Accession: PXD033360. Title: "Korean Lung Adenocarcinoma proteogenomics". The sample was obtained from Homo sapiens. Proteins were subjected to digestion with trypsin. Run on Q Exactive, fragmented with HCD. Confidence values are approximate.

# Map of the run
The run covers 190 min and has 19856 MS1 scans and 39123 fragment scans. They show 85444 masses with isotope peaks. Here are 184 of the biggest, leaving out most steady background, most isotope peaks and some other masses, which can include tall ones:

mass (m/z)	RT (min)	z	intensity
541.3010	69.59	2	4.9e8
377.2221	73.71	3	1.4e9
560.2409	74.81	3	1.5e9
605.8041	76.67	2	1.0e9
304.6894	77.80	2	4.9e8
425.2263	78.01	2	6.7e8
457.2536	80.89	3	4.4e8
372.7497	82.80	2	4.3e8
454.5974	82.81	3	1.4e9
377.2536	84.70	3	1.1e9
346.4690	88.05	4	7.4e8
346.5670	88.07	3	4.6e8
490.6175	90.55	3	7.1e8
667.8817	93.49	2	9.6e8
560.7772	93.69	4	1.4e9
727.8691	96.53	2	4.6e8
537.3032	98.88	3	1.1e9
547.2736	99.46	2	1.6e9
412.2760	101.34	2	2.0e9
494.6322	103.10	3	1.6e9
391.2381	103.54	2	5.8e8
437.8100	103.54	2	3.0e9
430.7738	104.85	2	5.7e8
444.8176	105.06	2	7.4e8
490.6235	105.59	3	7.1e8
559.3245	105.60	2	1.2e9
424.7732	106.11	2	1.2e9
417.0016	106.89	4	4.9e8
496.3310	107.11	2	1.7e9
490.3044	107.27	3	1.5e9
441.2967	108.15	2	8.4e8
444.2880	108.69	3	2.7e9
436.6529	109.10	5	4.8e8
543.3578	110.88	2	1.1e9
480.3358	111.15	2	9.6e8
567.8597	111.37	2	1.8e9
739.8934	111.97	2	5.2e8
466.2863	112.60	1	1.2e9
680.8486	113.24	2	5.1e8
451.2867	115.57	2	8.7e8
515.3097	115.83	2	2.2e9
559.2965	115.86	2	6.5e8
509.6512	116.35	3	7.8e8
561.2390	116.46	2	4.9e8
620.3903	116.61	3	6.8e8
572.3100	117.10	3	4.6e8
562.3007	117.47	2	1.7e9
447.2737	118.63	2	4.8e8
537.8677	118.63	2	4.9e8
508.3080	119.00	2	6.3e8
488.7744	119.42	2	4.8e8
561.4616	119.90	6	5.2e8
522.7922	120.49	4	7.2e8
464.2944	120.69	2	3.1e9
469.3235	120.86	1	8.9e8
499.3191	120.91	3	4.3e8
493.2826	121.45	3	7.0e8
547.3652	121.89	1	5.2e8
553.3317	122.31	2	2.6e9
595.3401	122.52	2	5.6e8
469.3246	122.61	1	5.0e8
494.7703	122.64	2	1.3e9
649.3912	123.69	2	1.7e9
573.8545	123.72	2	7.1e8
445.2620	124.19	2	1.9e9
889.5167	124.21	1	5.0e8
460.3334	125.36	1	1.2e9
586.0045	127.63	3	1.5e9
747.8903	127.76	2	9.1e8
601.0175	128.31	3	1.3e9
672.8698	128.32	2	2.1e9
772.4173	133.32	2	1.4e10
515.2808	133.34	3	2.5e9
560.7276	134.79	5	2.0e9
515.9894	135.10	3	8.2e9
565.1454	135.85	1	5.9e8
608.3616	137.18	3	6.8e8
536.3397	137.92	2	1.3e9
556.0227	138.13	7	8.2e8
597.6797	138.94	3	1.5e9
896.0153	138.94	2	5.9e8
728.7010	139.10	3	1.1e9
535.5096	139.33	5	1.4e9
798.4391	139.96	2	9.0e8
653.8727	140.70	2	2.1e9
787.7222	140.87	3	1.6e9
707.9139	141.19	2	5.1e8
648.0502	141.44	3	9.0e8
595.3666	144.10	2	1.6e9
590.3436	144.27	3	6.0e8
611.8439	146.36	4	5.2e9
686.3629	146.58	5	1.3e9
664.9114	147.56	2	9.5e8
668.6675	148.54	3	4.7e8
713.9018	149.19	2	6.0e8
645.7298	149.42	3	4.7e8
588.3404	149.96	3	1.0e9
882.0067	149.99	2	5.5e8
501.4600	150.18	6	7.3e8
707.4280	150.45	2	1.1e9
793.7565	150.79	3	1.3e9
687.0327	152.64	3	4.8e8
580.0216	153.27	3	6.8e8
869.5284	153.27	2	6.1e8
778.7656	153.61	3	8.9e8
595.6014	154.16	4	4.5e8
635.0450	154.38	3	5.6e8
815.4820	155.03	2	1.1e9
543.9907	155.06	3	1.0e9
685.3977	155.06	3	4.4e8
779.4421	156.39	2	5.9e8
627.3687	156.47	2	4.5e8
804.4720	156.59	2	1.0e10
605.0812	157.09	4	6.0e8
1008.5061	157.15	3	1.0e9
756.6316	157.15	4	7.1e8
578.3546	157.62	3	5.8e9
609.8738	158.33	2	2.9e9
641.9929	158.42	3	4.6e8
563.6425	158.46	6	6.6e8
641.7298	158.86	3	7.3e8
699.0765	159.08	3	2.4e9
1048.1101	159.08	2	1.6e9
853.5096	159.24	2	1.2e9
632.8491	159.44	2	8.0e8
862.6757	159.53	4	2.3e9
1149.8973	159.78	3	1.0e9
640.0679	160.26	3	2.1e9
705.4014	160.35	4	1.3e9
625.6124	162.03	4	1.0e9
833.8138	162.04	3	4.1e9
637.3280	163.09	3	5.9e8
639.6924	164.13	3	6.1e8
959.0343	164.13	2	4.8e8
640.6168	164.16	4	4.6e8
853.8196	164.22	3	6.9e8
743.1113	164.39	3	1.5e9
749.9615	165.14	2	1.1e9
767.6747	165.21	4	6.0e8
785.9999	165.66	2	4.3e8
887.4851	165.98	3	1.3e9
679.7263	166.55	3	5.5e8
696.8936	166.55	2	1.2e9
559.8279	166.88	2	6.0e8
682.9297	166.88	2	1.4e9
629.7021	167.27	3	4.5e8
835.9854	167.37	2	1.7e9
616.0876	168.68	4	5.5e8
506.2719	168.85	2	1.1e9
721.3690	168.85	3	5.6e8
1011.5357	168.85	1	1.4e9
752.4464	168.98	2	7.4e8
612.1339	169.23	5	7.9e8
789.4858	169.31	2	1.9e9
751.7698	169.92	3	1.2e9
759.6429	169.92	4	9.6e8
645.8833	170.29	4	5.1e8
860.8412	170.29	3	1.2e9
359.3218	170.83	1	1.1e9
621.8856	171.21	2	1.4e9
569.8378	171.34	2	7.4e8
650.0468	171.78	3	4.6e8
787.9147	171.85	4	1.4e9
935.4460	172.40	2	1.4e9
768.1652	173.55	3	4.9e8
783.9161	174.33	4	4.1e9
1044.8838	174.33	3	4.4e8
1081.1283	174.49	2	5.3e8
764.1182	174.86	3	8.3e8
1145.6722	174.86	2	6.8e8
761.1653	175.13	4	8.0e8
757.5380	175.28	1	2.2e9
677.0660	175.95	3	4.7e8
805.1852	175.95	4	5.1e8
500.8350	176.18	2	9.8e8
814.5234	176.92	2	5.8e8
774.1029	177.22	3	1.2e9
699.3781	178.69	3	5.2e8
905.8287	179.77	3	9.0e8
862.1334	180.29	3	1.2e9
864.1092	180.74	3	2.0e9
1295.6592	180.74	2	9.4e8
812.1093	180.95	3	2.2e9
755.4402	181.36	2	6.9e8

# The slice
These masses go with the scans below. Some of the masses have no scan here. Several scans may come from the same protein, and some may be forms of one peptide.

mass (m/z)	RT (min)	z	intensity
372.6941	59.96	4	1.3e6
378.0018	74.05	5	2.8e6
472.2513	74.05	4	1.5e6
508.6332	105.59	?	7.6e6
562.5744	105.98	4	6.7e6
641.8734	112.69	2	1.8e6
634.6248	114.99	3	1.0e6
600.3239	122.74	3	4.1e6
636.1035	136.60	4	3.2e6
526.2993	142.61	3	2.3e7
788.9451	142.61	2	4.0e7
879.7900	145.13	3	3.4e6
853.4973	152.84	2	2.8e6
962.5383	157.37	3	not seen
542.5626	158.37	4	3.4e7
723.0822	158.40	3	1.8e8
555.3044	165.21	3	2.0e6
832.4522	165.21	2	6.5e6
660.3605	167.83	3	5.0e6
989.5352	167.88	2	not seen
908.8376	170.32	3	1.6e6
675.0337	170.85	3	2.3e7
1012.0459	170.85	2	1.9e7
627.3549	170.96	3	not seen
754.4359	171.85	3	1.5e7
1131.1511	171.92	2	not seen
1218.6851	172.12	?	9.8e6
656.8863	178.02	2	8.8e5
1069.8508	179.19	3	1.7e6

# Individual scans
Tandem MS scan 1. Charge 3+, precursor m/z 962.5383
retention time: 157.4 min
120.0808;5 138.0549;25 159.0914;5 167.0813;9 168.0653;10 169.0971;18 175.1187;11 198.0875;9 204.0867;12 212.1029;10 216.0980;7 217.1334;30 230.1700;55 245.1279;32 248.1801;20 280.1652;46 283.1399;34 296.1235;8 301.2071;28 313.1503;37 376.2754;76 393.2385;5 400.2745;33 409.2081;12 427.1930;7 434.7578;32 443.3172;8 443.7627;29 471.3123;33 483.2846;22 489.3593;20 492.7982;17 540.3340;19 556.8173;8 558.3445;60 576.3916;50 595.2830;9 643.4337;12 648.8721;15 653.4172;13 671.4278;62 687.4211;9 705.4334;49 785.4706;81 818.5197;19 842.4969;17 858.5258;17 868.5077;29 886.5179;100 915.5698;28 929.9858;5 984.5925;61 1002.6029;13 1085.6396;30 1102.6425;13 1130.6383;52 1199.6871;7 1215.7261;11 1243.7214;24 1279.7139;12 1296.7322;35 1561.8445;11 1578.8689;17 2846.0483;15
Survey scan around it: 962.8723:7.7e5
Fragment assignments:
376.2754,y(1)+
489.3593,y(2)+
576.3916,y(3)+
705.4334,y(4)+
818.5197,y(5)+
915.5698,y(6)+
1002.6029,y(7)+
301.2071,b(1)+
400.2745,b(2)+
471.3123,b(3)+
558.3445,b(4)+
671.4278,b(5)+
785.4706,b(6)+
886.5179,b(7)+
1130.6383,b(9)+
1243.7214,b(10)+
687.4211,y(4)-H2O+
984.5925,y(7)-H2O+
492.7982,y(7)-H2O++
1085.6396,y(8)-CH4SO+
1199.6871,y(9)-CH4SO+
1296.7322,y(10)-CH4SO+
1578.8689,y(13)-CH4SO+
540.3340,b(4)-H2O+
653.4172,b(5)-H2O+
868.5077,b(7)-H2O+
443.3172,a(3)+
643.4337,a(5)+
858.5258,a(7)+
1102.6425,a(9)+
1215.7261,a(10)+
169.0971,PA internal
198.0875,NT-H2O internal
212.1029,NP internal
216.0980,NT internal
217.1334,PF-CO internal
245.1279,PF internal
283.1399,PAN internal
313.1503,NTP internal
120.0808,F immonium
230.1700,whole tag
Ranked matches:
- (+229.16)-AVASLNTPFIPANPNM(+15.99)SPLESIK(+229.16)	90%
Protein: Bifunctional epoxide hydrolase 2 (EPHX2, P34913)

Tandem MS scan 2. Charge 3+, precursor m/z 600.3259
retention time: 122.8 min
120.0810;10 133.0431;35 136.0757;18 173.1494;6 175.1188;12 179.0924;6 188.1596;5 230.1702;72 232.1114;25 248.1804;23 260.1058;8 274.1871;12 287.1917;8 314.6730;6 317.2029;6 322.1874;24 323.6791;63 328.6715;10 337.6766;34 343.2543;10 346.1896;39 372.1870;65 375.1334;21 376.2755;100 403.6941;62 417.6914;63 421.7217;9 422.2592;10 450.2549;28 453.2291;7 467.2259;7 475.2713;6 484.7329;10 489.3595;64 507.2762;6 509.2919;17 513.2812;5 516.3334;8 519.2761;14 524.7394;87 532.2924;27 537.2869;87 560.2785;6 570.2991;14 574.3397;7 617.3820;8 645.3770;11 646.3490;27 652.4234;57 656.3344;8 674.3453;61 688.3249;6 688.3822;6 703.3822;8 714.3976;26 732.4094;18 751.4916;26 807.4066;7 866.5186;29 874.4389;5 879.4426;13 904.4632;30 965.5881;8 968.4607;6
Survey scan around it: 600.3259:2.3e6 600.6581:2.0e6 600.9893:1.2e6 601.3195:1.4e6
Fragment assignments:
376.2755,y(1)+
489.3595,y(2)+
652.4234,y(3)+
751.4916,y(4)+
866.5186,y(5)+
965.5881,y(6)+
287.1917,b(1)+
450.2549,b(2)+
537.2869,b(3)+
674.3453,b(4)+
337.6766,b(4)++
417.6914,b(5)++
467.2259,b(6)++
524.7394,b(7)++
519.2761,b(3)-H2O+
656.3344,b(4)-H2O+
328.6715,b(4)-H2O++
422.2592,a(2)+
509.2919,a(3)+
646.3490,a(4)+
232.1114,C(+57.02)V-CO internal
260.1058,C(+57.02)V internal
375.1334,C(+57.02)VD internal
133.0431,C(cam) immonium
136.0757,Y immonium
230.1702,whole tag
Ranked matches:
- (+229.16)-GYSHC(+57.02)VDVYIK(+229.16)	99%
Protein: Exocyst complex component 5 (EXOC5, O00471)

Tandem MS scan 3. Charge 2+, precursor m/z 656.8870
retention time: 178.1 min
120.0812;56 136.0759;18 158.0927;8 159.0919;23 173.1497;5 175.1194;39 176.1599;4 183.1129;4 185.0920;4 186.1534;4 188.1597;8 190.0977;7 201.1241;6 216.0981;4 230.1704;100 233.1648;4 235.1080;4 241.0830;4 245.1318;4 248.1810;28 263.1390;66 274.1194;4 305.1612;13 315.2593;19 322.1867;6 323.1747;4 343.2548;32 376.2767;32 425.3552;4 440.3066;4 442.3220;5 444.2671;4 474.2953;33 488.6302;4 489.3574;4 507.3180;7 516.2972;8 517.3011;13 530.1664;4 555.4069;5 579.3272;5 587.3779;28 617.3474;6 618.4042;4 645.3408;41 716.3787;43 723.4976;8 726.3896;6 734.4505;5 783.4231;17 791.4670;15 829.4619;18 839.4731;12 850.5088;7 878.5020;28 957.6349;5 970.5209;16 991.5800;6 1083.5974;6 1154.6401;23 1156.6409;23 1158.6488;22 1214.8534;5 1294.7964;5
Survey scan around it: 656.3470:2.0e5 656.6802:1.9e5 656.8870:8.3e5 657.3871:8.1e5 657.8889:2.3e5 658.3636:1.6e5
Fragment assignments:
175.1194,y(1)+
322.1867,y(2)+
579.3272,y(5)+
726.3896,y(6)+
839.4731,y(7)+
970.5209,y(8)+
343.2548,b(1)+
474.2953,b(2)+
587.3779,b(3)+
734.4505,b(4)+
791.4670,b(5)+
878.5020,b(6)+
991.5800,b(7)+
158.0927,y(1)-NH3+
305.1612,y(2)-NH3+
315.2593,a(1)+
850.5088,a(6)+
120.0812,F immonium
230.1704,whole tag
Ranked matches:
- (+229.16)-LMLFGSIFR	99%
Protein: Putative ATP-dependent RNA helicase DHX57 (DHX57, Q6P158)

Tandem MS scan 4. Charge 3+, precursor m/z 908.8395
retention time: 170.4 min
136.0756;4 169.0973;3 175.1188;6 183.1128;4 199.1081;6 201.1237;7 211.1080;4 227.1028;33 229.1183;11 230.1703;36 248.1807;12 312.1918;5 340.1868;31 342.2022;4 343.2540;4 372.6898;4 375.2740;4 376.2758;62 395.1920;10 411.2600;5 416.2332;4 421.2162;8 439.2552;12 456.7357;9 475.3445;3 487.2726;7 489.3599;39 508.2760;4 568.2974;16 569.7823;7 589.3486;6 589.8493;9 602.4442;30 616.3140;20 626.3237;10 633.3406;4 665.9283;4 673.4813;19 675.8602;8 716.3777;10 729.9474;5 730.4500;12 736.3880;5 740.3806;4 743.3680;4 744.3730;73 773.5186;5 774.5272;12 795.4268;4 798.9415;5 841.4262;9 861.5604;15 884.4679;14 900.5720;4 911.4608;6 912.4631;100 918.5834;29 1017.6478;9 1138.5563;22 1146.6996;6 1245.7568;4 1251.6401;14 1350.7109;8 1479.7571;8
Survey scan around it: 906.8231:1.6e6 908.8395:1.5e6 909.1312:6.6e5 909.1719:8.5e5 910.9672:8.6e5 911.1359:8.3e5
Fragment assignments:
376.2758,y(1)+
489.3599,y(2)+
602.4442,y(3)+
673.4813,y(4)+
774.5272,y(5)+
861.5604,y(6)+
918.5834,y(7)+
1017.6478,y(8)+
1146.6996,y(9)+
1245.7568,y(10)+
416.2332,b(2)+
487.2726,b(3)+
616.3140,b(4)+
744.3730,b(5)+
841.4262,b(6)+
912.4631,b(7)+
1138.5563,b(9)+
1251.6401,b(10)+
1350.7109,b(11)+
1479.7571,b(12)+
900.5720,y(7)-H2O+
716.3777,a(5)+
884.4679,a(7)+
169.0973,PA internal
199.1081,PE-CO internal
201.1237,VE-CO internal
211.1080,VE-H2O internal
227.1028,PE internal
229.1183,VE internal
340.1868,PEL internal
342.2022,ELV internal
395.1920,PAPE internal
439.2552,PELV internal
508.2760,PAPEL internal
568.2974,PELVE internal
230.1703,whole tag
Ranked matches:
- (+229.16)-GEAEQPAPELVEVEVGSTALLK(+229.16)	99%
Protein: Cell surface glycoprotein MUC18 (MCAM, P43121)

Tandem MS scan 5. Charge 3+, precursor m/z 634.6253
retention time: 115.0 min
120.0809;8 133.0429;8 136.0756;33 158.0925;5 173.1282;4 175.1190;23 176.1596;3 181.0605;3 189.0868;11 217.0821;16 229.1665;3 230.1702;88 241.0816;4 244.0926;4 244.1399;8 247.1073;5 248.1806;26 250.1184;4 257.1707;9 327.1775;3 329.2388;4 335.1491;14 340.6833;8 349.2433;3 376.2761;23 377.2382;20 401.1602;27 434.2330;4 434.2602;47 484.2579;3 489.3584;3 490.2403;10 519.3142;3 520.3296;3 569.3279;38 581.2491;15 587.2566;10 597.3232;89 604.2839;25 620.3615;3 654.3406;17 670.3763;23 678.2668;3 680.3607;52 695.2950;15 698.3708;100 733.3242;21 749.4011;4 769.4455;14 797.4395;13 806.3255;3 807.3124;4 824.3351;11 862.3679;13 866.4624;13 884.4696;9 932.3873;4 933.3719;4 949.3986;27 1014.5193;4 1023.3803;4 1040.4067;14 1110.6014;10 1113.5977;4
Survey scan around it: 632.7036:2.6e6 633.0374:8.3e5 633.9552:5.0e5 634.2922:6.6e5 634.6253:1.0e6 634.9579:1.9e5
Fragment assignments:
175.1190,y(1)+
335.1491,y(2)+
377.2382,b(1)+
434.2602,b(2)+
597.3232,b(3)+
698.3708,b(4)+
797.4395,b(5)+
884.4696,b(6)+
158.0925,y(1)-NH3+
581.2491,y(4)-CH4SO+
695.2950,y(5)-CH4SO+
824.3351,y(6)-CH4SO+
1040.4067,y(8)-CH4SO+
680.3607,b(4)-H2O+
866.4624,b(6)-H2O+
349.2433,a(1)+
569.3279,a(3)+
670.3763,a(4)+
769.4455,a(5)+
189.0868,SE-CO internal
217.0821,SE internal
244.0926,EN internal
120.0809,F immonium
133.0429,C(cam) immonium
136.0756,Y immonium
230.1702,whole tag
Ranked matches:
- (+229.16)-FGYTVSEENYM(+15.99)C(+57.02)R selected as M+1	85%
Protein: Glucosamine 6-phosphate N-acetyltransferase (GNPNAT1, Q96EK6)

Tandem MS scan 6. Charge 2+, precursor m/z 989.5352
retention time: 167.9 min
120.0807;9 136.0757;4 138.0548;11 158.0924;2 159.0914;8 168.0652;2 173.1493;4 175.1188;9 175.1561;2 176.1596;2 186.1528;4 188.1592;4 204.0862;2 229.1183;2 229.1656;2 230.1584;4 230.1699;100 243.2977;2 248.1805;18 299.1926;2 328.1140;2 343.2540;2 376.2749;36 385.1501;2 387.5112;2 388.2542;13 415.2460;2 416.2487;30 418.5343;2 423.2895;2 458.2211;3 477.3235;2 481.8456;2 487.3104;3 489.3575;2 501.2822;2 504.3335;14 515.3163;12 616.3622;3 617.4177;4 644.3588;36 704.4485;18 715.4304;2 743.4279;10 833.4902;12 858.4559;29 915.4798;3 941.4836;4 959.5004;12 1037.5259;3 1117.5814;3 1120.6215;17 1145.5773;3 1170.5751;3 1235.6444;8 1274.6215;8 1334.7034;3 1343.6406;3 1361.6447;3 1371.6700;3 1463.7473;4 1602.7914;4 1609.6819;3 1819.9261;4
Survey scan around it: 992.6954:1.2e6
Fragment assignments:
376.2749,y(1)+
504.3335,y(2)+
617.4177,y(3)+
704.4485,y(4)+
833.4902,y(5)+
1120.6215,y(7)+
1235.6444,y(8)+
1334.7034,y(9)+
1463.7473,y(10)+
416.2487,b(1)+
515.3163,b(2)+
644.3588,b(3)+
743.4279,b(4)+
858.4559,b(5)+
959.5004,b(6)+
1145.5773,b(7)+
1274.6215,b(8)+
1361.6447,b(9)+
1602.7914,b(11)+
487.3104,y(2)-NH3+
501.2822,y(6)-H2O++
941.4836,b(6)-H2O+
1343.6406,b(9)-H2O+
388.2542,a(1)+
616.3622,a(3)+
715.4304,a(4)+
1117.5814,a(7)+
229.1183,VE internal
458.2211,ESLQ internal
159.0914,W immonium
230.1699,whole tag
Ranked matches:
- (+229.16)-WVEVDTWESLQK(+229.16)	99%
Protein: Nicotinamide/nicotinic acid mononucleotide adenylyltransferase 1 (NMNAT1, Q9HAN9)

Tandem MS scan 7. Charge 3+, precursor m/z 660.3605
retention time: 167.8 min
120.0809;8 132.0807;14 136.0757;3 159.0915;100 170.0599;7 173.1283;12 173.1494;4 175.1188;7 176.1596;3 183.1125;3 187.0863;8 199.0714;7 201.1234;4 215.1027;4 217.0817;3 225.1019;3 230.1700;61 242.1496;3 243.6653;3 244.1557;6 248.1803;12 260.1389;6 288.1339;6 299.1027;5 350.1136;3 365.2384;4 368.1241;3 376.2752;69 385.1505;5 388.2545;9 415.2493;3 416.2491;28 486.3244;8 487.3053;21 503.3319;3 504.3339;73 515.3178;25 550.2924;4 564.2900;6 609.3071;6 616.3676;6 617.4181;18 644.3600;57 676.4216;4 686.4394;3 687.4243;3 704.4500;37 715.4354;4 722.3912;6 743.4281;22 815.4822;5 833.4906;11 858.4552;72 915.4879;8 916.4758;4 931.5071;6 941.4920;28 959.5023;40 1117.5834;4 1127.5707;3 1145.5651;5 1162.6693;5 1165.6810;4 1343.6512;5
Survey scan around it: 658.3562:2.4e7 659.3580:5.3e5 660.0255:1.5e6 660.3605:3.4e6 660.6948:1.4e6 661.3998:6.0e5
Fragment assignments:
376.2752,y(1)+
504.3339,y(2)+
617.4181,y(3)+
704.4500,y(4)+
833.4906,y(5)+
416.2491,b(1)+
515.3178,b(2)+
644.3600,b(3)+
743.4281,b(4)+
858.4552,b(5)+
959.5023,b(6)+
486.3244,y(2)-H2O+
487.3053,y(2)-NH3+
244.1557,y(2)-NH3++
686.4394,y(4)-H2O+
687.4243,y(4)-NH3+
815.4822,y(5)-H2O+
941.4920,b(6)-H2O+
1127.5707,b(7)-H2O+
1343.6512,b(9)-H2O+
388.2545,a(1)+
616.3676,a(3)+
715.4354,a(4)+
931.5071,a(6)+
173.1283,SL-CO internal
183.1125,SL-H2O internal
199.0714,DT-H2O internal
201.1234,SL internal
215.1027,VD internal
217.0817,DT internal
242.1496,LQ internal
260.1389,TW-CO internal
288.1339,TW internal
159.0915,W immonium
230.1700,whole tag
Ranked matches:
- (+229.16)-WVEVDTWESLQK(+229.16) selected as M+1	99%
Protein: Nicotinamide/nicotinic acid mononucleotide adenylyltransferase 1 (NMNAT1, Q9HAN9)

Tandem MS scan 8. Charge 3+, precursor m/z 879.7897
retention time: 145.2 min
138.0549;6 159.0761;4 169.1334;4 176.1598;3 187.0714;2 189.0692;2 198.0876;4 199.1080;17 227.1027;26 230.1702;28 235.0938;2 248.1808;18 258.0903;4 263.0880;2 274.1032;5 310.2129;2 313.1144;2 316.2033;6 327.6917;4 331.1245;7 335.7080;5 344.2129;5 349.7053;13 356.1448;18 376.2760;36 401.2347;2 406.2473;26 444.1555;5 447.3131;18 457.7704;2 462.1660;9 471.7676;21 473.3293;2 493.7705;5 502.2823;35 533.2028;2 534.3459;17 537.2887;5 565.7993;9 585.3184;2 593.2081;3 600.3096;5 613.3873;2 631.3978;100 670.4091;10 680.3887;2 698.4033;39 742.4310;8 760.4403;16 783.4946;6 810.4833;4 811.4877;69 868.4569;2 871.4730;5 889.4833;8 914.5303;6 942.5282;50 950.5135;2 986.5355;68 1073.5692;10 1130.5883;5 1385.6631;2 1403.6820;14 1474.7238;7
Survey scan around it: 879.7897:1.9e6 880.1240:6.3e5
Fragment assignments:
376.2760,y(1)+
447.3131,y(2)+
534.3459,y(3)+
631.3978,y(4)+
316.2033,y(4)++
760.4403,y(5)+
889.4833,y(6)+
986.5355,y(7)+
493.7705,y(7)++
344.2129,b(1)+
401.2347,b(2)+
613.3873,y(4)-H2O+
742.4310,y(5)-H2O+
871.4730,y(6)-H2O+
585.3184,b(4)-CH4SO+
698.4033,b(5)-CH4SO+
811.4877,b(6)-CH4SO+
942.5282,b(7)-CH4SO+
1073.5692,b(8)-CH4SO+
1130.5883,b(9)-CH4SO+
1403.6820,b(12)-CH4SO+
1474.7238,b(13)-CH4SO+
274.1032,SAD internal
331.1245,GSAD internal
356.1448,PEE internal
230.1702,whole tag
Ranked matches:
- (+229.16)-NGM(+15.99)TLLMMGSADALPEEPSAK(+229.16)	50%
- (+229.16)-NGMTLLM(+15.99)MGSADALPEEPSAK(+229.16)	20%
- (+229.16)-NGMTLLMM(+15.99)GSADALPEEPSAK(+229.16)	15%
Protein: Ubiquitin carboxyl-terminal hydrolase 14 (USP14, P54578)

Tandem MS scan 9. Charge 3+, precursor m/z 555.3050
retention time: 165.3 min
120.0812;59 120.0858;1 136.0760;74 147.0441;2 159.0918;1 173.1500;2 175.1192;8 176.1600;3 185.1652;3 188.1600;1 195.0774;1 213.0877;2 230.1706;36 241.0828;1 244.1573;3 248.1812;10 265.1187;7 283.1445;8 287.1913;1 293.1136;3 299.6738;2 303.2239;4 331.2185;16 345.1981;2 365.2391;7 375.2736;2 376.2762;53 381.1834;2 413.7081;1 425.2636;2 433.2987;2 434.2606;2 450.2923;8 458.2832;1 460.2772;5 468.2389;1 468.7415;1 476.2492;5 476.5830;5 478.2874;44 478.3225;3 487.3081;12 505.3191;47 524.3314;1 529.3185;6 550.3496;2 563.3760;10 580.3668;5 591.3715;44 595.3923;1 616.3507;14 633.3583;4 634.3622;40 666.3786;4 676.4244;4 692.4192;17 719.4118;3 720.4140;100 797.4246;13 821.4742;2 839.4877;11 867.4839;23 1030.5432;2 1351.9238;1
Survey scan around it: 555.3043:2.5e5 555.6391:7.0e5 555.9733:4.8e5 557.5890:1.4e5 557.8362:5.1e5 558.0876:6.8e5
Fragment assignments:
376.2762,y(1)+
505.3191,y(2)+
634.3622,y(3)+
797.4246,y(4)+
331.2185,b(1)+
478.2874,b(2)+
591.3715,b(3)+
720.4140,b(4)+
867.4839,b(5)+
1030.5432,b(6)+
487.3081,y(2)-H2O+
244.1573,y(2)-H2O++
616.3507,y(3)-H2O+
460.2772,b(2)-H2O+
303.2239,a(1)+
450.2923,a(2)+
563.3760,a(3)+
692.4192,a(4)+
839.4877,a(5)+
265.1187,YE-CO internal
293.1136,YE internal
120.0812,F immonium
136.0760,Y immonium
230.1706,whole tag
Ranked matches:
- (+229.16)-TFLEFYEEK(+229.16)	99%
Protein: mRNA cap guanine-N(7) methyltransferase (RNMT, O43148)

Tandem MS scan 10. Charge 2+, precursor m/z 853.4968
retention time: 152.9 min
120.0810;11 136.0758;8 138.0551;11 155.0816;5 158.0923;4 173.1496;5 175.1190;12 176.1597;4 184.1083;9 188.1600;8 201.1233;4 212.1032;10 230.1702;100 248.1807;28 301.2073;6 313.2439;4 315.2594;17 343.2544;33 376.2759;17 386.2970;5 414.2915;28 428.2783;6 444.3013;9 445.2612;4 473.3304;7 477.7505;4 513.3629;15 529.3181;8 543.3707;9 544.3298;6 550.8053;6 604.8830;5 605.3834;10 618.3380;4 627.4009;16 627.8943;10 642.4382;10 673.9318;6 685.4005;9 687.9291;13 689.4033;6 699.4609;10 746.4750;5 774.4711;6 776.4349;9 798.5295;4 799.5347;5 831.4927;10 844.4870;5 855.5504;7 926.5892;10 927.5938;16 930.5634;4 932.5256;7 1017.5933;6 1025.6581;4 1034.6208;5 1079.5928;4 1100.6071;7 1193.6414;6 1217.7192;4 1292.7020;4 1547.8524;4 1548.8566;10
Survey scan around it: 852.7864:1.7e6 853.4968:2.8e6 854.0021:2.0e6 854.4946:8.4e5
Fragment assignments:
689.4033,y(4)+
776.4349,y(5)+
932.5256,y(7)+
1079.5928,y(8)+
1193.6414,y(9)+
1292.7020,y(10)+
343.2544,b(1)+
414.2915,b(2)+
513.3629,b(3)+
627.4009,b(4)+
774.4711,b(5)+
831.4927,b(6)+
930.5634,b(7)+
1017.5933,b(8)+
687.9291,b(9)++
315.2594,a(1)+
386.2970,a(2)+
746.4750,a(5)+
844.4870,precursor-H2O++
120.0810,F immonium
230.1702,whole tag
Ranked matches:
- (+229.16)-LAVNFGVSK(+229.16)PSE	99%
Protein: 5'-3' exoribonuclease 1 (XRN1, Q8IZH2)

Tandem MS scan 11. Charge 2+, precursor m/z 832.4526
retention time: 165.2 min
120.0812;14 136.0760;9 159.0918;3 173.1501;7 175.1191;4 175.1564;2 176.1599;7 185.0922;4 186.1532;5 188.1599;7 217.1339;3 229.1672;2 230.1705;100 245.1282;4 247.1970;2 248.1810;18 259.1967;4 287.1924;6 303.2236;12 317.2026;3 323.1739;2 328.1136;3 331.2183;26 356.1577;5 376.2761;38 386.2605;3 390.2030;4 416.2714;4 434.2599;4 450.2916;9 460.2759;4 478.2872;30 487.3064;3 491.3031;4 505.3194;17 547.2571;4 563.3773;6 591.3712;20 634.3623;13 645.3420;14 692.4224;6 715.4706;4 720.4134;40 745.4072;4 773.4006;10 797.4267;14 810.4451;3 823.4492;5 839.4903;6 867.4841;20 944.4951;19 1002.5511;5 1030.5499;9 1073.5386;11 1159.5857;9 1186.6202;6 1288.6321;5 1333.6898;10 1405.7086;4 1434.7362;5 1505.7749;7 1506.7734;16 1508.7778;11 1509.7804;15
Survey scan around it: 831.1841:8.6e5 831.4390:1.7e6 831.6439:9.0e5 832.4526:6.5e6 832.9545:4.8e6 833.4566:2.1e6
The same neutral mass as scan 9, at another charge and at about the same time. The peaks in common include that scan's b(3)+, b(4)+, b(5)+, b(6)+, y(1)+, y(2)+, y(3)+ and y(4)+.
Fragment assignments:
376.2761,y(1)+
505.3194,y(2)+
634.3623,y(3)+
797.4267,y(4)+
944.4951,y(5)+
1073.5386,y(6)+
1186.6202,y(7)+
1333.6898,y(8)+
331.2183,b(1)+
478.2872,b(2)+
591.3712,b(3)+
720.4134,b(4)+
867.4841,b(5)+
1030.5499,b(6)+
1159.5857,b(7)+
1288.6321,b(8)+
487.3064,y(2)-H2O+
460.2759,b(2)-H2O+
303.2236,a(1)+
450.2916,a(2)+
563.3773,a(3)+
692.4224,a(4)+
839.4903,a(5)+
1002.5511,a(6)+
823.4492,precursor-H2O++
390.2030,FLE internal
120.0812,F immonium
136.0760,Y immonium
230.1705,whole tag
Ranked matches:
- (+229.16)-TFLEFYEEK(+229.16)	99%
Protein: mRNA cap guanine-N(7) methyltransferase (RNMT, O43148)

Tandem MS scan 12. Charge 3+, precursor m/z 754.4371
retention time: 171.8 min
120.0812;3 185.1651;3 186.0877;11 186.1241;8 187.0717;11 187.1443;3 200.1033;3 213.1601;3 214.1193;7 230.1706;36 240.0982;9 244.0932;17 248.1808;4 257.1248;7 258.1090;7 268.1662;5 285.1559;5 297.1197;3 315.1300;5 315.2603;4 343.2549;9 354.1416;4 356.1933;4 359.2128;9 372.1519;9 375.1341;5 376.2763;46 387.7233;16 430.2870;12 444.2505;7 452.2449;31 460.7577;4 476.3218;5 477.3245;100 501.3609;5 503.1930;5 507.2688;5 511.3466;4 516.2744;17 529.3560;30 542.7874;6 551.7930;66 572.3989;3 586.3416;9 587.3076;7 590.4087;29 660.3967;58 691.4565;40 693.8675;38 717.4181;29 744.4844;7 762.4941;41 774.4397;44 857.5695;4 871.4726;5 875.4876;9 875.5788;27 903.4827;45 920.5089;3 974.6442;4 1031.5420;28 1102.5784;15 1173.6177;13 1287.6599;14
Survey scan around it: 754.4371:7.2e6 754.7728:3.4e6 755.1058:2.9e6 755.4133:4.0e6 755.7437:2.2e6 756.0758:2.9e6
Fragment assignments:
376.2763,y(1)+
477.3245,y(2)+
590.4087,y(3)+
691.4565,y(4)+
762.4941,y(5)+
875.5788,y(6)+
974.6442,y(7)+
343.2549,b(1)+
430.2870,b(2)+
529.3560,b(3)+
660.3967,b(4)+
717.4181,b(5)+
774.4397,b(6)+
903.4827,b(7)+
1031.5420,b(8)+
1102.5784,b(9)+
1173.6177,b(10)+
1287.6599,b(11)+
572.3989,y(3)-H2O+
744.4844,y(5)-H2O+
857.5695,y(6)-H2O+
511.3466,b(3)-H2O+
315.2603,a(1)+
501.3609,a(3)+
875.4876,a(7)+
185.1651,VL-CO internal
186.0877,AN internal
186.1241,NV-CO internal
187.0717,GE internal
200.1033,QA internal
213.1601,VL internal
214.1193,NV internal
240.0982,EQ-H2O internal
244.0932,GGE internal
257.1248,AAN internal
258.1090,EQ internal
285.1559,ANV internal
297.1197,GEQ-H2O internal
315.1300,GEQ internal
356.1933,AANV internal
372.1519,GGEQ internal
375.1341,MGGE internal
230.1706,whole tag
Ranked matches:
- (+229.16)-ISVMGGEQAANVLATITK(+229.16)	99%
Protein: Methylcrotonoyl-CoA carboxylase beta chain, mitochondrial (MCCC2, Q9HCC0)

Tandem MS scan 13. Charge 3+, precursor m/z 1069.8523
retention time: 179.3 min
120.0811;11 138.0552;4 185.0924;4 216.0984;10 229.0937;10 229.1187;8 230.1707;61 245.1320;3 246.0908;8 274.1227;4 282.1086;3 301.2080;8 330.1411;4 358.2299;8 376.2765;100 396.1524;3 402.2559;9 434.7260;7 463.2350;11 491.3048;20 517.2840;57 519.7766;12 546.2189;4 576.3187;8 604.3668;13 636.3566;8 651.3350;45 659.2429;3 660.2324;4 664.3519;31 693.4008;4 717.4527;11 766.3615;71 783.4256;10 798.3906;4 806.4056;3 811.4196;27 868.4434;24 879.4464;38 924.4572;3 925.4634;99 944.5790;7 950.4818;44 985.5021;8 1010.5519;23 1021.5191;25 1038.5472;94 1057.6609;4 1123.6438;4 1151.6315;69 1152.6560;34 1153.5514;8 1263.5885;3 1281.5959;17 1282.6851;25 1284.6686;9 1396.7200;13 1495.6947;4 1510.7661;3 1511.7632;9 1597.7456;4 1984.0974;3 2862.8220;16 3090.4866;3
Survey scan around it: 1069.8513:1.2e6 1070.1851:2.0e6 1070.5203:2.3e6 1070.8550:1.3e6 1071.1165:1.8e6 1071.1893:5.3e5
Fragment assignments:
376.2765,y(1)+
491.3048,y(2)+
651.3350,y(3)+
766.3615,y(4)+
879.4464,y(5)+
950.4818,y(6)+
1021.5191,y(7)+
1281.5959,y(9)+
1495.6947,y(11)+
301.2080,b(1)+
402.2559,b(2)+
517.2840,b(3)+
664.3519,b(4)+
811.4196,b(5)+
868.4434,b(6)+
925.4634,b(7)+
1038.5472,b(8)+
1151.6315,b(9)+
1396.7200,b(11)+
1510.7661,b(12)+
1263.5885,y(9)-H2O+
636.3566,a(4)+
783.4256,a(5)+
1010.5519,a(8)+
1123.6438,a(9)+
216.0984,NT internal
229.0937,NN internal
229.1187,VE internal
245.1320,LM internal
246.0908,MN internal
274.1227,MAA internal
330.1411,NNT internal
120.0811,F immonium
230.1707,whole tag
Ranked matches:
- (+229.16)-ATDFFGGILMNNTTDVEMAAIDC(+57.02)DK(+229.16)	99%
Protein: Protein transport protein Sec24D (SEC24D, O94855)

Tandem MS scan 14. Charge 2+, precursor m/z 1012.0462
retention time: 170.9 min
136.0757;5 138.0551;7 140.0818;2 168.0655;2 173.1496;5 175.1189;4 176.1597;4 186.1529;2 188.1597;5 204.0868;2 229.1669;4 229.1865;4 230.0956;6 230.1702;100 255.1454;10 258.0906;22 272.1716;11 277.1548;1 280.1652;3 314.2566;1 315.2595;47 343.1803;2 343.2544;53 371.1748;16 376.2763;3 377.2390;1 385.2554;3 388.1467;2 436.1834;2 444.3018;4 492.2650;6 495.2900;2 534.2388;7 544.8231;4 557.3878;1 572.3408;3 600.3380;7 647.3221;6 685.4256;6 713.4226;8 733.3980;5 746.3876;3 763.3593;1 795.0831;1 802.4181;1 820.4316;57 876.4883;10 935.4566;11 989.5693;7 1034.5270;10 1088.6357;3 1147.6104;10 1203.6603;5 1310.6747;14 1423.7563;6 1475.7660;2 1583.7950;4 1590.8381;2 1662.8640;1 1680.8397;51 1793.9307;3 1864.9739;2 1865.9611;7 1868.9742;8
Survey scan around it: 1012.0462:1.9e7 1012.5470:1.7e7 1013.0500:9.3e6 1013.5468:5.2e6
Fragment assignments:
175.1189,y(1)+
272.1716,y(2)+
385.2554,y(3)+
733.3980,y(7)+
820.4316,y(8)+
935.4566,y(9)+
1034.5270,y(10)+
1147.6104,y(11)+
1310.6747,y(12)+
1423.7563,y(13)+
1583.7950,y(14)+
1680.8397,y(15)+
343.2544,b(1)+
600.3380,b(3)+
713.4226,b(4)+
876.4883,b(5)+
989.5693,b(6)+
1088.6357,b(7)+
1203.6603,b(8)+
1475.7660,b(12)+
255.1454,y(2)-NH3+
802.4181,y(8)-H2O+
647.3221,y(12)-NH3++
315.2595,a(1)+
572.3408,a(3)+
685.4256,a(4)+
230.0956,PC(+57.02)-CO internal
258.0906,PC(+57.02) internal
277.1548,IY internal
371.1748,PC(+57.02)I internal
534.2388,PC(+57.02)IY internal
746.3876,PC(+57.02)IYLV internal
136.0757,Y immonium
230.1702,whole tag
Ranked matches:
- (+229.16)-LPC(+57.02)IYLVDSGGAYLPR	99%
Protein: Methylcrotonoyl-CoA carboxylase beta chain, mitochondrial (MCCC2, Q9HCC0)

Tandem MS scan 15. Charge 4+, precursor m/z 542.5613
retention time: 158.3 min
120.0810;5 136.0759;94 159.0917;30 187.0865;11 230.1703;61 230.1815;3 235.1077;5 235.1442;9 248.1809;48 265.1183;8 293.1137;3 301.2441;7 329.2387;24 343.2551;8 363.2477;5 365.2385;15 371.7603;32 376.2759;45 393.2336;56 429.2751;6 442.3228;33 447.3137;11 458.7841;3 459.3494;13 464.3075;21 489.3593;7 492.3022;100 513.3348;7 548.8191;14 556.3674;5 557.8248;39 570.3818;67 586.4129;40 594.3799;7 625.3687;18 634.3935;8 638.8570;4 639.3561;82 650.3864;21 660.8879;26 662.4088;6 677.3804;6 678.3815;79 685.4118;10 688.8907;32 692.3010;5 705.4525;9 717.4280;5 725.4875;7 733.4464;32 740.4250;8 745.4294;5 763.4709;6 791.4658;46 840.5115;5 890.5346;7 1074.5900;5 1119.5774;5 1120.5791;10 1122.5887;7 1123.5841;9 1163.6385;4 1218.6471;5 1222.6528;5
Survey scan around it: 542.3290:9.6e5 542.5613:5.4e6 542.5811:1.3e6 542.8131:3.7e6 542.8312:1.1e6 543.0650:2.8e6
Fragment assignments:
376.2759,y(1)+
489.3593,y(2)+
586.4129,y(3)+
371.7603,y(4)++
429.2751,y(5)++
557.8248,y(7)++
639.3561,y(8)++
688.8907,y(9)++
745.4294,y(10)++
393.2336,b(1)+
492.3022,b(2)+
678.3815,b(3)+
791.4658,b(4)+
890.5346,b(5)+
725.4875,y(4)-NH3+
363.2477,y(4)-NH3++
840.5115,y(5)-NH3+
548.8191,y(7)-H2O++
365.2385,a(1)+
464.3075,a(2)+
650.3864,a(3)+
763.4709,a(4)+
265.1183,YE-CO internal
293.1137,YE internal
136.0759,Y immonium
159.0917,W immonium
230.1703,whole tag
Ranked matches:
- (+229.16)-YVWLVYEQDRPLK(+229.16)	99%
Protein: Phosphatidylethanolamine-binding protein 1 (PEBP1, P30086)

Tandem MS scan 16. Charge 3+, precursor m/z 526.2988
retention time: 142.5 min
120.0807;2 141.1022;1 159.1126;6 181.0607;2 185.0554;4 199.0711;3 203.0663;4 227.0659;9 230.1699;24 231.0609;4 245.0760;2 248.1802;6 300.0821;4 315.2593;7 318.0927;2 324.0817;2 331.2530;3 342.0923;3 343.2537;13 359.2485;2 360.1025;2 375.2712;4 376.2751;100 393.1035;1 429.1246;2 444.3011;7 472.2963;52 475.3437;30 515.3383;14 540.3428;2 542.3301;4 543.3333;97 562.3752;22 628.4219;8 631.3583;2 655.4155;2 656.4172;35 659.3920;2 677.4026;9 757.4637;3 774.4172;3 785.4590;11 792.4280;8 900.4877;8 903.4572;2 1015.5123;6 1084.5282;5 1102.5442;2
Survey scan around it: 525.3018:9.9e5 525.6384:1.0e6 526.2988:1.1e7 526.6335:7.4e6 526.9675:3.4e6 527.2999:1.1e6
Fragment assignments:
376.2751,y(1)+
475.3437,y(2)+
562.3752,y(3)+
677.4026,y(4)+
792.4280,y(5)+
343.2537,b(1)+
472.2963,b(2)+
543.3333,b(3)+
656.4172,b(4)+
785.4590,b(5)+
900.4877,b(6)+
1015.5123,b(7)+
1102.5442,b(8)+
359.2485,y(1)-NH3+
659.3920,y(4)-H2O+
774.4172,y(5)-H2O+
903.4572,y(6)-H2O+
1084.5282,b(8)-H2O+
315.2593,a(1)+
444.3011,a(2)+
515.3383,a(3)+
628.4219,a(4)+
757.4637,a(5)+
185.0554,DS-H2O internal
203.0663,DS internal
227.0659,ED-H2O internal
231.0609,DD internal
245.0760,ED internal
300.0821,DDS-H2O internal
318.0927,DDS internal
342.0923,EDD-H2O internal
360.1025,EDD internal
230.1699,whole tag
Ranked matches:
- (+229.16)-LEAIEDDSVK(+229.16)	99%
Protein: Ubiquitin carboxyl-terminal hydrolase 14 (USP14, P54578)

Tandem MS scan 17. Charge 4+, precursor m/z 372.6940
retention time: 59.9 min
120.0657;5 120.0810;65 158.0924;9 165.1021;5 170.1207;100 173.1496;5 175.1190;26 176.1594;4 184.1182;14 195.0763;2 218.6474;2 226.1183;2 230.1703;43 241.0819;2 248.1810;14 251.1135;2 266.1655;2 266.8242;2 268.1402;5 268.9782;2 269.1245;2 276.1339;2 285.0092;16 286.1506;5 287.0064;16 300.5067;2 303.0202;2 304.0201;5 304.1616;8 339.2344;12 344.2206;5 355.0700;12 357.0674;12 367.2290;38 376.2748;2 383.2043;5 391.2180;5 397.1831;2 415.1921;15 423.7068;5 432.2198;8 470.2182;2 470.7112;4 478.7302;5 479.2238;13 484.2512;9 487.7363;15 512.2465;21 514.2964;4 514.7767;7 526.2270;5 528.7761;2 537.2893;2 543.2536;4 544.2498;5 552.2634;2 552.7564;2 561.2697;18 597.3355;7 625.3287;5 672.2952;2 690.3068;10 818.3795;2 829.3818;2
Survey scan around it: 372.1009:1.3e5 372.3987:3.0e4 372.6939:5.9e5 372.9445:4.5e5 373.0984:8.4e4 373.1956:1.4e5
Fragment assignments:
175.1190,y(1)+
304.1616,y(2)+
432.2198,y(3)+
690.3068,y(5)+
423.7068,y(6)++
487.7363,y(7)++
367.2290,b(1)+
184.1182,b(1)++
514.2964,b(2)+
266.8242,b(4)+++
528.7761,b(6)++
158.0924,y(1)-NH3+
286.1506,y(2)-H2O+
415.1921,y(3)-NH3+
543.2536,y(4)-H2O+
672.2952,y(5)-H2O+
829.3818,y(6)-NH3+
478.7302,y(7)-H2O++
479.2238,y(7)-NH3++
552.2634,y(8)-H2O++
552.7564,y(8)-NH3++
625.3287,b(3)-NH3+
391.2180,b(4)-NH3++
339.2344,a(1)+
276.1339,FQ internal
120.0810,F immonium
230.1703,whole tag
Ranked matches:
- (+229.16)-HFQREEQER	99%
Protein: Ensconsin (MAP7, Q14244)

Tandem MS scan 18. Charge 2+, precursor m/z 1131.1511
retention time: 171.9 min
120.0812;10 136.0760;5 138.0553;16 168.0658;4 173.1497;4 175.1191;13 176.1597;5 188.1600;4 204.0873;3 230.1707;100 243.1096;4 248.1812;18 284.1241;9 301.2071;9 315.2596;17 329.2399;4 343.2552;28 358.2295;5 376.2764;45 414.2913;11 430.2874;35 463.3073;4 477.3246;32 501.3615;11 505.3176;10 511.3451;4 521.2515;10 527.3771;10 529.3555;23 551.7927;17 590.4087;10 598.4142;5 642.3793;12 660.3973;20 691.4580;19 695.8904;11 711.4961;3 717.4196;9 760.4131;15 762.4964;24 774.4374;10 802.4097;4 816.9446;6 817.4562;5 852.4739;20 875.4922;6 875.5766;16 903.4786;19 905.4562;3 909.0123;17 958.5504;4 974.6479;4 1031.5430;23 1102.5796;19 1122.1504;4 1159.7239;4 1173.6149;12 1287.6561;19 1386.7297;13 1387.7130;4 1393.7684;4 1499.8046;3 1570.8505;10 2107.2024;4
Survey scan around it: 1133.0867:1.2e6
Same neutral mass as scan 12, in a different charge state and at about the same time. The peaks in common include that scan's b(11)+, y(1)+, y(2)+, y(3)+, y(4)+, y(5)+, y(6)+ and y(7)+.
Fragment assignments:
376.2764,y(1)+
477.3246,y(2)+
590.4087,y(3)+
691.4580,y(4)+
762.4964,y(5)+
875.5766,y(6)+
974.6479,y(7)+
1159.7239,y(9)+
343.2552,b(1)+
430.2874,b(2)+
529.3555,b(3)+
660.3973,b(4)+
717.4196,b(5)+
774.4374,b(6)+
903.4786,b(7)+
1031.5430,b(8)+
1102.5796,b(9)+
1173.6149,b(10)+
1287.6561,b(11)+
1386.7297,b(12)+
1499.8046,b(13)+
1570.8505,b(14)+
511.3451,b(3)-H2O+
315.2596,a(1)+
501.3615,a(3)+
875.4922,a(7)+
1122.1504,precursor-H2O++
230.1707,whole tag
Ranked matches:
- (+229.16)-ISVMGGEQAANVLATITK(+229.16)	99%
Protein: Methylcrotonoyl-CoA carboxylase beta chain, mitochondrial (MCCC2, Q9HCC0)

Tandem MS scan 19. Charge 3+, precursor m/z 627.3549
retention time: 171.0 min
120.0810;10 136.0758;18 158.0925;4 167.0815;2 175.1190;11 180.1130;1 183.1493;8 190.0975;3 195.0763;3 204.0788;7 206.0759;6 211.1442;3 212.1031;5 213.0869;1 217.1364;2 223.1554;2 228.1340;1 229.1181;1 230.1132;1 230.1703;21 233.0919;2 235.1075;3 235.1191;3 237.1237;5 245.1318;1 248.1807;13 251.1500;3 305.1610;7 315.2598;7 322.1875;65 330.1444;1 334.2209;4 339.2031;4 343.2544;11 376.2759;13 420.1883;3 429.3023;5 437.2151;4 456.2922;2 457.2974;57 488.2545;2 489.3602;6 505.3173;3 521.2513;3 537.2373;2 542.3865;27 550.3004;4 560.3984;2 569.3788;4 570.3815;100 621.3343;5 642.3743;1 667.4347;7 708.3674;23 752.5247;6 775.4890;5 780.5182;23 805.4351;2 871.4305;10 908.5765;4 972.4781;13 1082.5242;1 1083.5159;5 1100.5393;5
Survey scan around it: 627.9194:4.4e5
Fragment assignments:
175.1190,y(1)+
322.1875,y(2)+
437.2151,y(3)+
550.3004,y(4)+
621.3343,y(5)+
708.3674,y(6)+
871.4305,y(7)+
972.4781,y(8)+
1100.5393,y(9)+
343.2544,b(1)+
457.2974,b(2)+
570.3815,b(3)+
667.4347,b(4)+
780.5182,b(5)+
908.5765,b(6)+
158.0925,y(1)-NH3+
305.1610,y(2)-NH3+
420.1883,y(3)-NH3+
1082.5242,y(9)-H2O+
1083.5159,y(9)-NH3+
315.2598,a(1)+
429.3023,a(2)+
542.3865,a(3)+
752.5247,a(5)+
183.1493,LP-CO internal
211.1442,LP internal
212.1031,QT-H2O internal
228.1340,NL internal
229.1181,LN(+0.98) internal
230.1132,QT internal
339.2031,PIQ internal
120.0810,F immonium
136.0758,Y immonium
230.1703,whole tag
Ranked matches:
- (+229.16)-INLPIQTYSALN(+0.98)FR	99%
Protein: Desmin (DES, P17661)

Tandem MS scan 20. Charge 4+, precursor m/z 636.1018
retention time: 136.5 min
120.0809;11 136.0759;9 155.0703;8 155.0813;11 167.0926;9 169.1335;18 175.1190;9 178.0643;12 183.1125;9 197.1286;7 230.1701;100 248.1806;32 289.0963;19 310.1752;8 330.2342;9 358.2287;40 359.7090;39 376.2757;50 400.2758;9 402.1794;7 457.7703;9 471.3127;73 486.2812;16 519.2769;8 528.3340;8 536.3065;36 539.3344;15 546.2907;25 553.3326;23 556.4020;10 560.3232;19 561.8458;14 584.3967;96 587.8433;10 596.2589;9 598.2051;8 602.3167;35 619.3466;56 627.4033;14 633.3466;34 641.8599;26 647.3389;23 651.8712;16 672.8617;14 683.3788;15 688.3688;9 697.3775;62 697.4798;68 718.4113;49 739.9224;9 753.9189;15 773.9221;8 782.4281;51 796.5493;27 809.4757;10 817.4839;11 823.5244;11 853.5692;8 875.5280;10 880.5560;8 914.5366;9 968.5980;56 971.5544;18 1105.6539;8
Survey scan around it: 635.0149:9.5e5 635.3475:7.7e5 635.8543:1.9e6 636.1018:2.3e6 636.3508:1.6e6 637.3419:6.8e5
Fragment assignments:
376.2757,y(1)+
536.3065,y(2)+
358.2287,b(1)+
471.3127,b(2)+
584.3967,b(3)+
697.4798,b(4)+
796.5493,b(5)+
853.5692,b(6)+
968.5980,b(7)+
1105.6539,b(8)+
553.3326,b(8)++
633.3466,b(9)++
697.3775,b(10)++
753.9189,b(11)++
782.4281,b(12)++
519.2769,y(2)-NH3+
619.3466,y(3)-CH4SO+
718.4113,y(4)-CH4SO+
817.4839,y(5)-CH4SO+
914.5366,y(6)-CH4SO+
971.5544,y(7)-CH4SO+
688.3688,b(10)-H2O++
773.9221,b(12)-NH3++
330.2342,a(1)+
556.4020,a(3)+
155.0813,GP internal
169.1335,PV-CO internal
197.1286,PV internal
289.0963,C(+57.02)Q internal
402.1794,C(+57.02)QL internal
230.1701,whole tag
Ranked matches:
- (+229.16)-QLILVGDHC(+57.02)QLGPVVM(+15.99)C(+57.02)K(+229.16)	99%
Protein: Regulator of nonsense transcripts 1 (UPF1, Q92900)

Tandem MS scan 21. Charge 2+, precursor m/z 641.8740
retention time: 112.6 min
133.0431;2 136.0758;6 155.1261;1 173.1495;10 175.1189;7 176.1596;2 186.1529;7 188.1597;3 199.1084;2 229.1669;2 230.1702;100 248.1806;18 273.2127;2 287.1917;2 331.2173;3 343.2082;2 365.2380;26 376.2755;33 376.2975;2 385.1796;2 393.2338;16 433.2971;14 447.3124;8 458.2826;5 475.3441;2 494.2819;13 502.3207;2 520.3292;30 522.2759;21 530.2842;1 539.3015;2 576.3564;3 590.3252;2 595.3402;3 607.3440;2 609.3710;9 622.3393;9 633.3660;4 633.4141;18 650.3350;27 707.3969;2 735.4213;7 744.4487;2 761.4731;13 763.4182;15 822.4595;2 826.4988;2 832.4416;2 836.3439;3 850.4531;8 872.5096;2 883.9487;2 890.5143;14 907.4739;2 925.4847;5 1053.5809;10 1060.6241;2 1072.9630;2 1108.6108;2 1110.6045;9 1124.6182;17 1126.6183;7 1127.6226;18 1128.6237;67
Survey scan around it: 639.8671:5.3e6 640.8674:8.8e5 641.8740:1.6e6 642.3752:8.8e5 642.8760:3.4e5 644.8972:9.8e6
Fragment assignments:
376.2755,y(1)+
433.2971,y(2)+
520.3292,y(3)+
633.4141,y(4)+
761.4731,y(5)+
890.5143,y(6)+
393.2338,b(1)+
522.2759,b(2)+
650.3350,b(3)+
763.4182,b(4)+
850.4531,b(5)+
907.4739,b(6)+
502.3207,y(3)-H2O+
744.4487,y(5)-NH3+
872.5096,y(6)-H2O+
832.4416,b(5)-H2O+
365.2380,a(1)+
494.2819,a(2)+
622.3393,a(3)+
735.4213,a(4)+
822.4595,a(5)+
633.3660,precursor-NH3++
136.0758,Y immonium
230.1702,whole tag
Ranked matches:
- (+229.16)-YEQLSGK(+229.16)	99%
Protein: Phosphatidylethanolamine-binding protein 1 (PEBP1, P30086)

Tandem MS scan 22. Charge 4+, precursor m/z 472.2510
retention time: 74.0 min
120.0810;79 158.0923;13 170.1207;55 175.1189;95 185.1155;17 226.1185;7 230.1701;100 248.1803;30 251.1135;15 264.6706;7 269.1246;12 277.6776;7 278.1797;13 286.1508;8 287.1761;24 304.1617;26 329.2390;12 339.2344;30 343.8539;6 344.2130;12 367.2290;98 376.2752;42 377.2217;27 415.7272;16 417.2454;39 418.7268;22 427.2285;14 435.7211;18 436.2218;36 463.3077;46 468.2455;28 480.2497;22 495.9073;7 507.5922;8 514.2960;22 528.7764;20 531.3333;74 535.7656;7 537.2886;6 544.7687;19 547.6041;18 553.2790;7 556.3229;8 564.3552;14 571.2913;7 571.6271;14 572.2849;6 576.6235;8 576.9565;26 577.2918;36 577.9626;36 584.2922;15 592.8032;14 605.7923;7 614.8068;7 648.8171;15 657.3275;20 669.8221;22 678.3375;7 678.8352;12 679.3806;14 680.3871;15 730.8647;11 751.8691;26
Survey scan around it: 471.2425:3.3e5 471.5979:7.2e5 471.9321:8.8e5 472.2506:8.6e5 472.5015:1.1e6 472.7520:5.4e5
Relative to scan 17, this peptide measures about 398.23 Da heavier. The peaks in common include scan 17's b(1)+, b(2)+, b(6)++, y(1)+ and y(2)+.
Fragment assignments:
175.1189,y(1)+
304.1617,y(2)+
417.2454,y(3)+
287.1761,y(4)++
415.7272,y(6)++
480.2497,y(7)++
544.7687,y(8)++
367.2290,b(1)+
514.2960,b(2)+
528.7764,b(6)++
592.8032,b(7)++
657.3275,b(8)++
571.2913,b(11)+++
158.0923,y(1)-NH3+
286.1508,y(2)-H2O+
556.3229,y(4)-NH3+
535.7656,y(8)-H2O++
678.3375,y(10)-NH3++
751.8691,y(11)-NH3++
584.2922,b(7)-NH3++
648.8171,b(8)-NH3++
339.2344,a(1)+
120.0810,F immonium
230.1701,whole tag
678.8352,y(10)-NH3++ isotope
Ranked matches:
- (+229.16)-HFQREEQERLER	99%
Protein: Ensconsin (MAP7, Q14244)

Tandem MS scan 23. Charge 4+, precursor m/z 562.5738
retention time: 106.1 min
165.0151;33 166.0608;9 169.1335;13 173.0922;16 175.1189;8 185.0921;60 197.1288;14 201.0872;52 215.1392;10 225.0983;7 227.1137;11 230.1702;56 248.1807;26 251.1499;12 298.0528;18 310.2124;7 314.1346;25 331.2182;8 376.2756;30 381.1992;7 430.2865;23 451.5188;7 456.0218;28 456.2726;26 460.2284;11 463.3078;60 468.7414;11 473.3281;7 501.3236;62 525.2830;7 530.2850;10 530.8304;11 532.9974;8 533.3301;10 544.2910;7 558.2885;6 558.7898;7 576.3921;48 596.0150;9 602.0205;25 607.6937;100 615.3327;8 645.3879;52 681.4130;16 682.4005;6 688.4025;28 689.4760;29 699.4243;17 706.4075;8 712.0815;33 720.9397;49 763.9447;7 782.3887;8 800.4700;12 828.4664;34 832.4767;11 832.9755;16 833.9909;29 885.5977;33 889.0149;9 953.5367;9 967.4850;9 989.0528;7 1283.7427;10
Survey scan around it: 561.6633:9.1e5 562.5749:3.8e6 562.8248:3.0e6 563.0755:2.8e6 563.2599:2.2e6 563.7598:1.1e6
Fragment assignments:
376.2756,y(1)+
463.3078,y(2)+
576.3921,y(3)+
689.4760,y(4)+
885.5977,y(6)+
720.9397,y(11)++
532.9974,y(12)+++
607.6937,y(14)+++
645.3879,y(15)+++
688.4025,y(16)+++
712.0815,y(17)+++
185.0921,b(2)+
314.1346,b(3)+
833.9909,y(13)-NH3++
169.1335,PV-CO internal
173.0922,AE-CO internal
197.1288,PV internal
201.0872,AE internal
225.0983,HS internal
251.1499,IH internal
310.2124,PVL internal
381.1992,HSR internal
230.1702,whole tag
533.3301,y(12)+++ isotope
Ranked matches:
- (+42.01)-AAEIHSRPQSSRPVLLSK(+229.16)	99%
Protein: WD repeat and FYVE domain-containing protein 1 (WDFY1, Q8IWB7)

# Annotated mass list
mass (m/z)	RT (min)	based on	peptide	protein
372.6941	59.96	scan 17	(+229.16)-HFQREEQER	MAP7
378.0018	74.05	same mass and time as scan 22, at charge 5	(+229.16)-HFQREEQERLER	MAP7
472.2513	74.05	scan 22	(+229.16)-HFQREEQERLER	MAP7
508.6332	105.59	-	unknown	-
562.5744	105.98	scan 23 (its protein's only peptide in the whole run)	(+42.01)-AAEIHSRPQSSRPVLLSK(+229.16)	WDFY1 (rests on one peptide)
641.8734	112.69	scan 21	(+229.16)-YEQLSGK(+229.16)	PEBP1
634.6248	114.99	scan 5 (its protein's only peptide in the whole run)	(+229.16)-FGYTVSEENYM(+15.99)C(+57.02)R selected as M+1	GNPNAT1 (rests on one peptide)
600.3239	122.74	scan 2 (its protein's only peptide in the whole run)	(+229.16)-GYSHC(+57.02)VDVYIK(+229.16)	EXOC5 (rests on one peptide)
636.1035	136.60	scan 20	(+229.16)-QLILVGDHC(+57.02)QLGPVVM(+15.99)C(+57.02)K(+229.16)	UPF1
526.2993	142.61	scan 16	(+229.16)-LEAIEDDSVK(+229.16)	USP14
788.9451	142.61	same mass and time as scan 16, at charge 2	(+229.16)-LEAIEDDSVK(+229.16)	USP14
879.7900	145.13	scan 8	(+229.16)-NGM(+15.99)TLLMMGSADALPEEPSAK(+229.16) (site uncertain)	USP14
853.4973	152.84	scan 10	(+229.16)-LAVNFGVSK(+229.16)PSE	XRN1
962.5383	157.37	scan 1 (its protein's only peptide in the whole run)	(+229.16)-AVASLNTPFIPANPNM(+15.99)SPLESIK(+229.16)	EPHX2 (rests on one peptide)
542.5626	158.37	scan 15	(+229.16)-YVWLVYEQDRPLK(+229.16)	PEBP1
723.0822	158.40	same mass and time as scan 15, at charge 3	(+229.16)-YVWLVYEQDRPLK(+229.16)	PEBP1
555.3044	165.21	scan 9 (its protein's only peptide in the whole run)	(+229.16)-TFLEFYEEK(+229.16)	RNMT (rests on one peptide)
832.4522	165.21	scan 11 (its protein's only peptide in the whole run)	(+229.16)-TFLEFYEEK(+229.16)	RNMT (rests on one peptide)
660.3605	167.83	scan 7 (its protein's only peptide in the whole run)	(+229.16)-WVEVDTWESLQK(+229.16) selected as M+1	NMNAT1 (rests on one peptide)
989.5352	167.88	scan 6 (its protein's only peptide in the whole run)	(+229.16)-WVEVDTWESLQK(+229.16)	NMNAT1 (rests on one peptide)
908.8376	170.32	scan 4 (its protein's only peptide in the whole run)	(+229.16)-GEAEQPAPELVEVEVGSTALLK(+229.16)	MCAM (rests on one peptide)
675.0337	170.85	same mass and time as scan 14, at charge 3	(+229.16)-LPC(+57.02)IYLVDSGGAYLPR	MCCC2
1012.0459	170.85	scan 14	(+229.16)-LPC(+57.02)IYLVDSGGAYLPR	MCCC2
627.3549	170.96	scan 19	(+229.16)-INLPIQTYSALN(+0.98)FR	DES
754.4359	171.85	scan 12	(+229.16)-ISVMGGEQAANVLATITK(+229.16)	MCCC2
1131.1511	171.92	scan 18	(+229.16)-ISVMGGEQAANVLATITK(+229.16)	MCCC2
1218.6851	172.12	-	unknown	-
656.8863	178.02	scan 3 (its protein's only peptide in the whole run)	(+229.16)-LMLFGSIFR	DHX57 (rests on one peptide)
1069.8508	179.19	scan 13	(+229.16)-ATDFFGGILMNNTTDVEMAAIDC(+57.02)DK(+229.16)	SEC24D

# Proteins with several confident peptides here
- Scans 8 and 16: 2 peptides of Ubiquitin carboxyl-terminal hydrolase 14 (USP14, P54578). These scans cover residues 65-85 and 215-224 of its 494 residues.
- Scans 12, 14 and 18: 2 peptides of Methylcrotonoyl-CoA carboxylase beta chain, mitochondrial (MCCC2, Q9HCC0). These scans cover residues 165-180 and 470-487 of its 563 residues.
- Scans 15 and 21: 2 peptides of Phosphatidylethanolamine-binding protein 1 (PEBP1, P30086). These scans cover residues 120-132 and 181-187 of its 187 residues.
- Scans 17 and 22: 2 peptides of Ensconsin (MAP7, Q14244). These scans cover residues 588-599 of its 749 residues.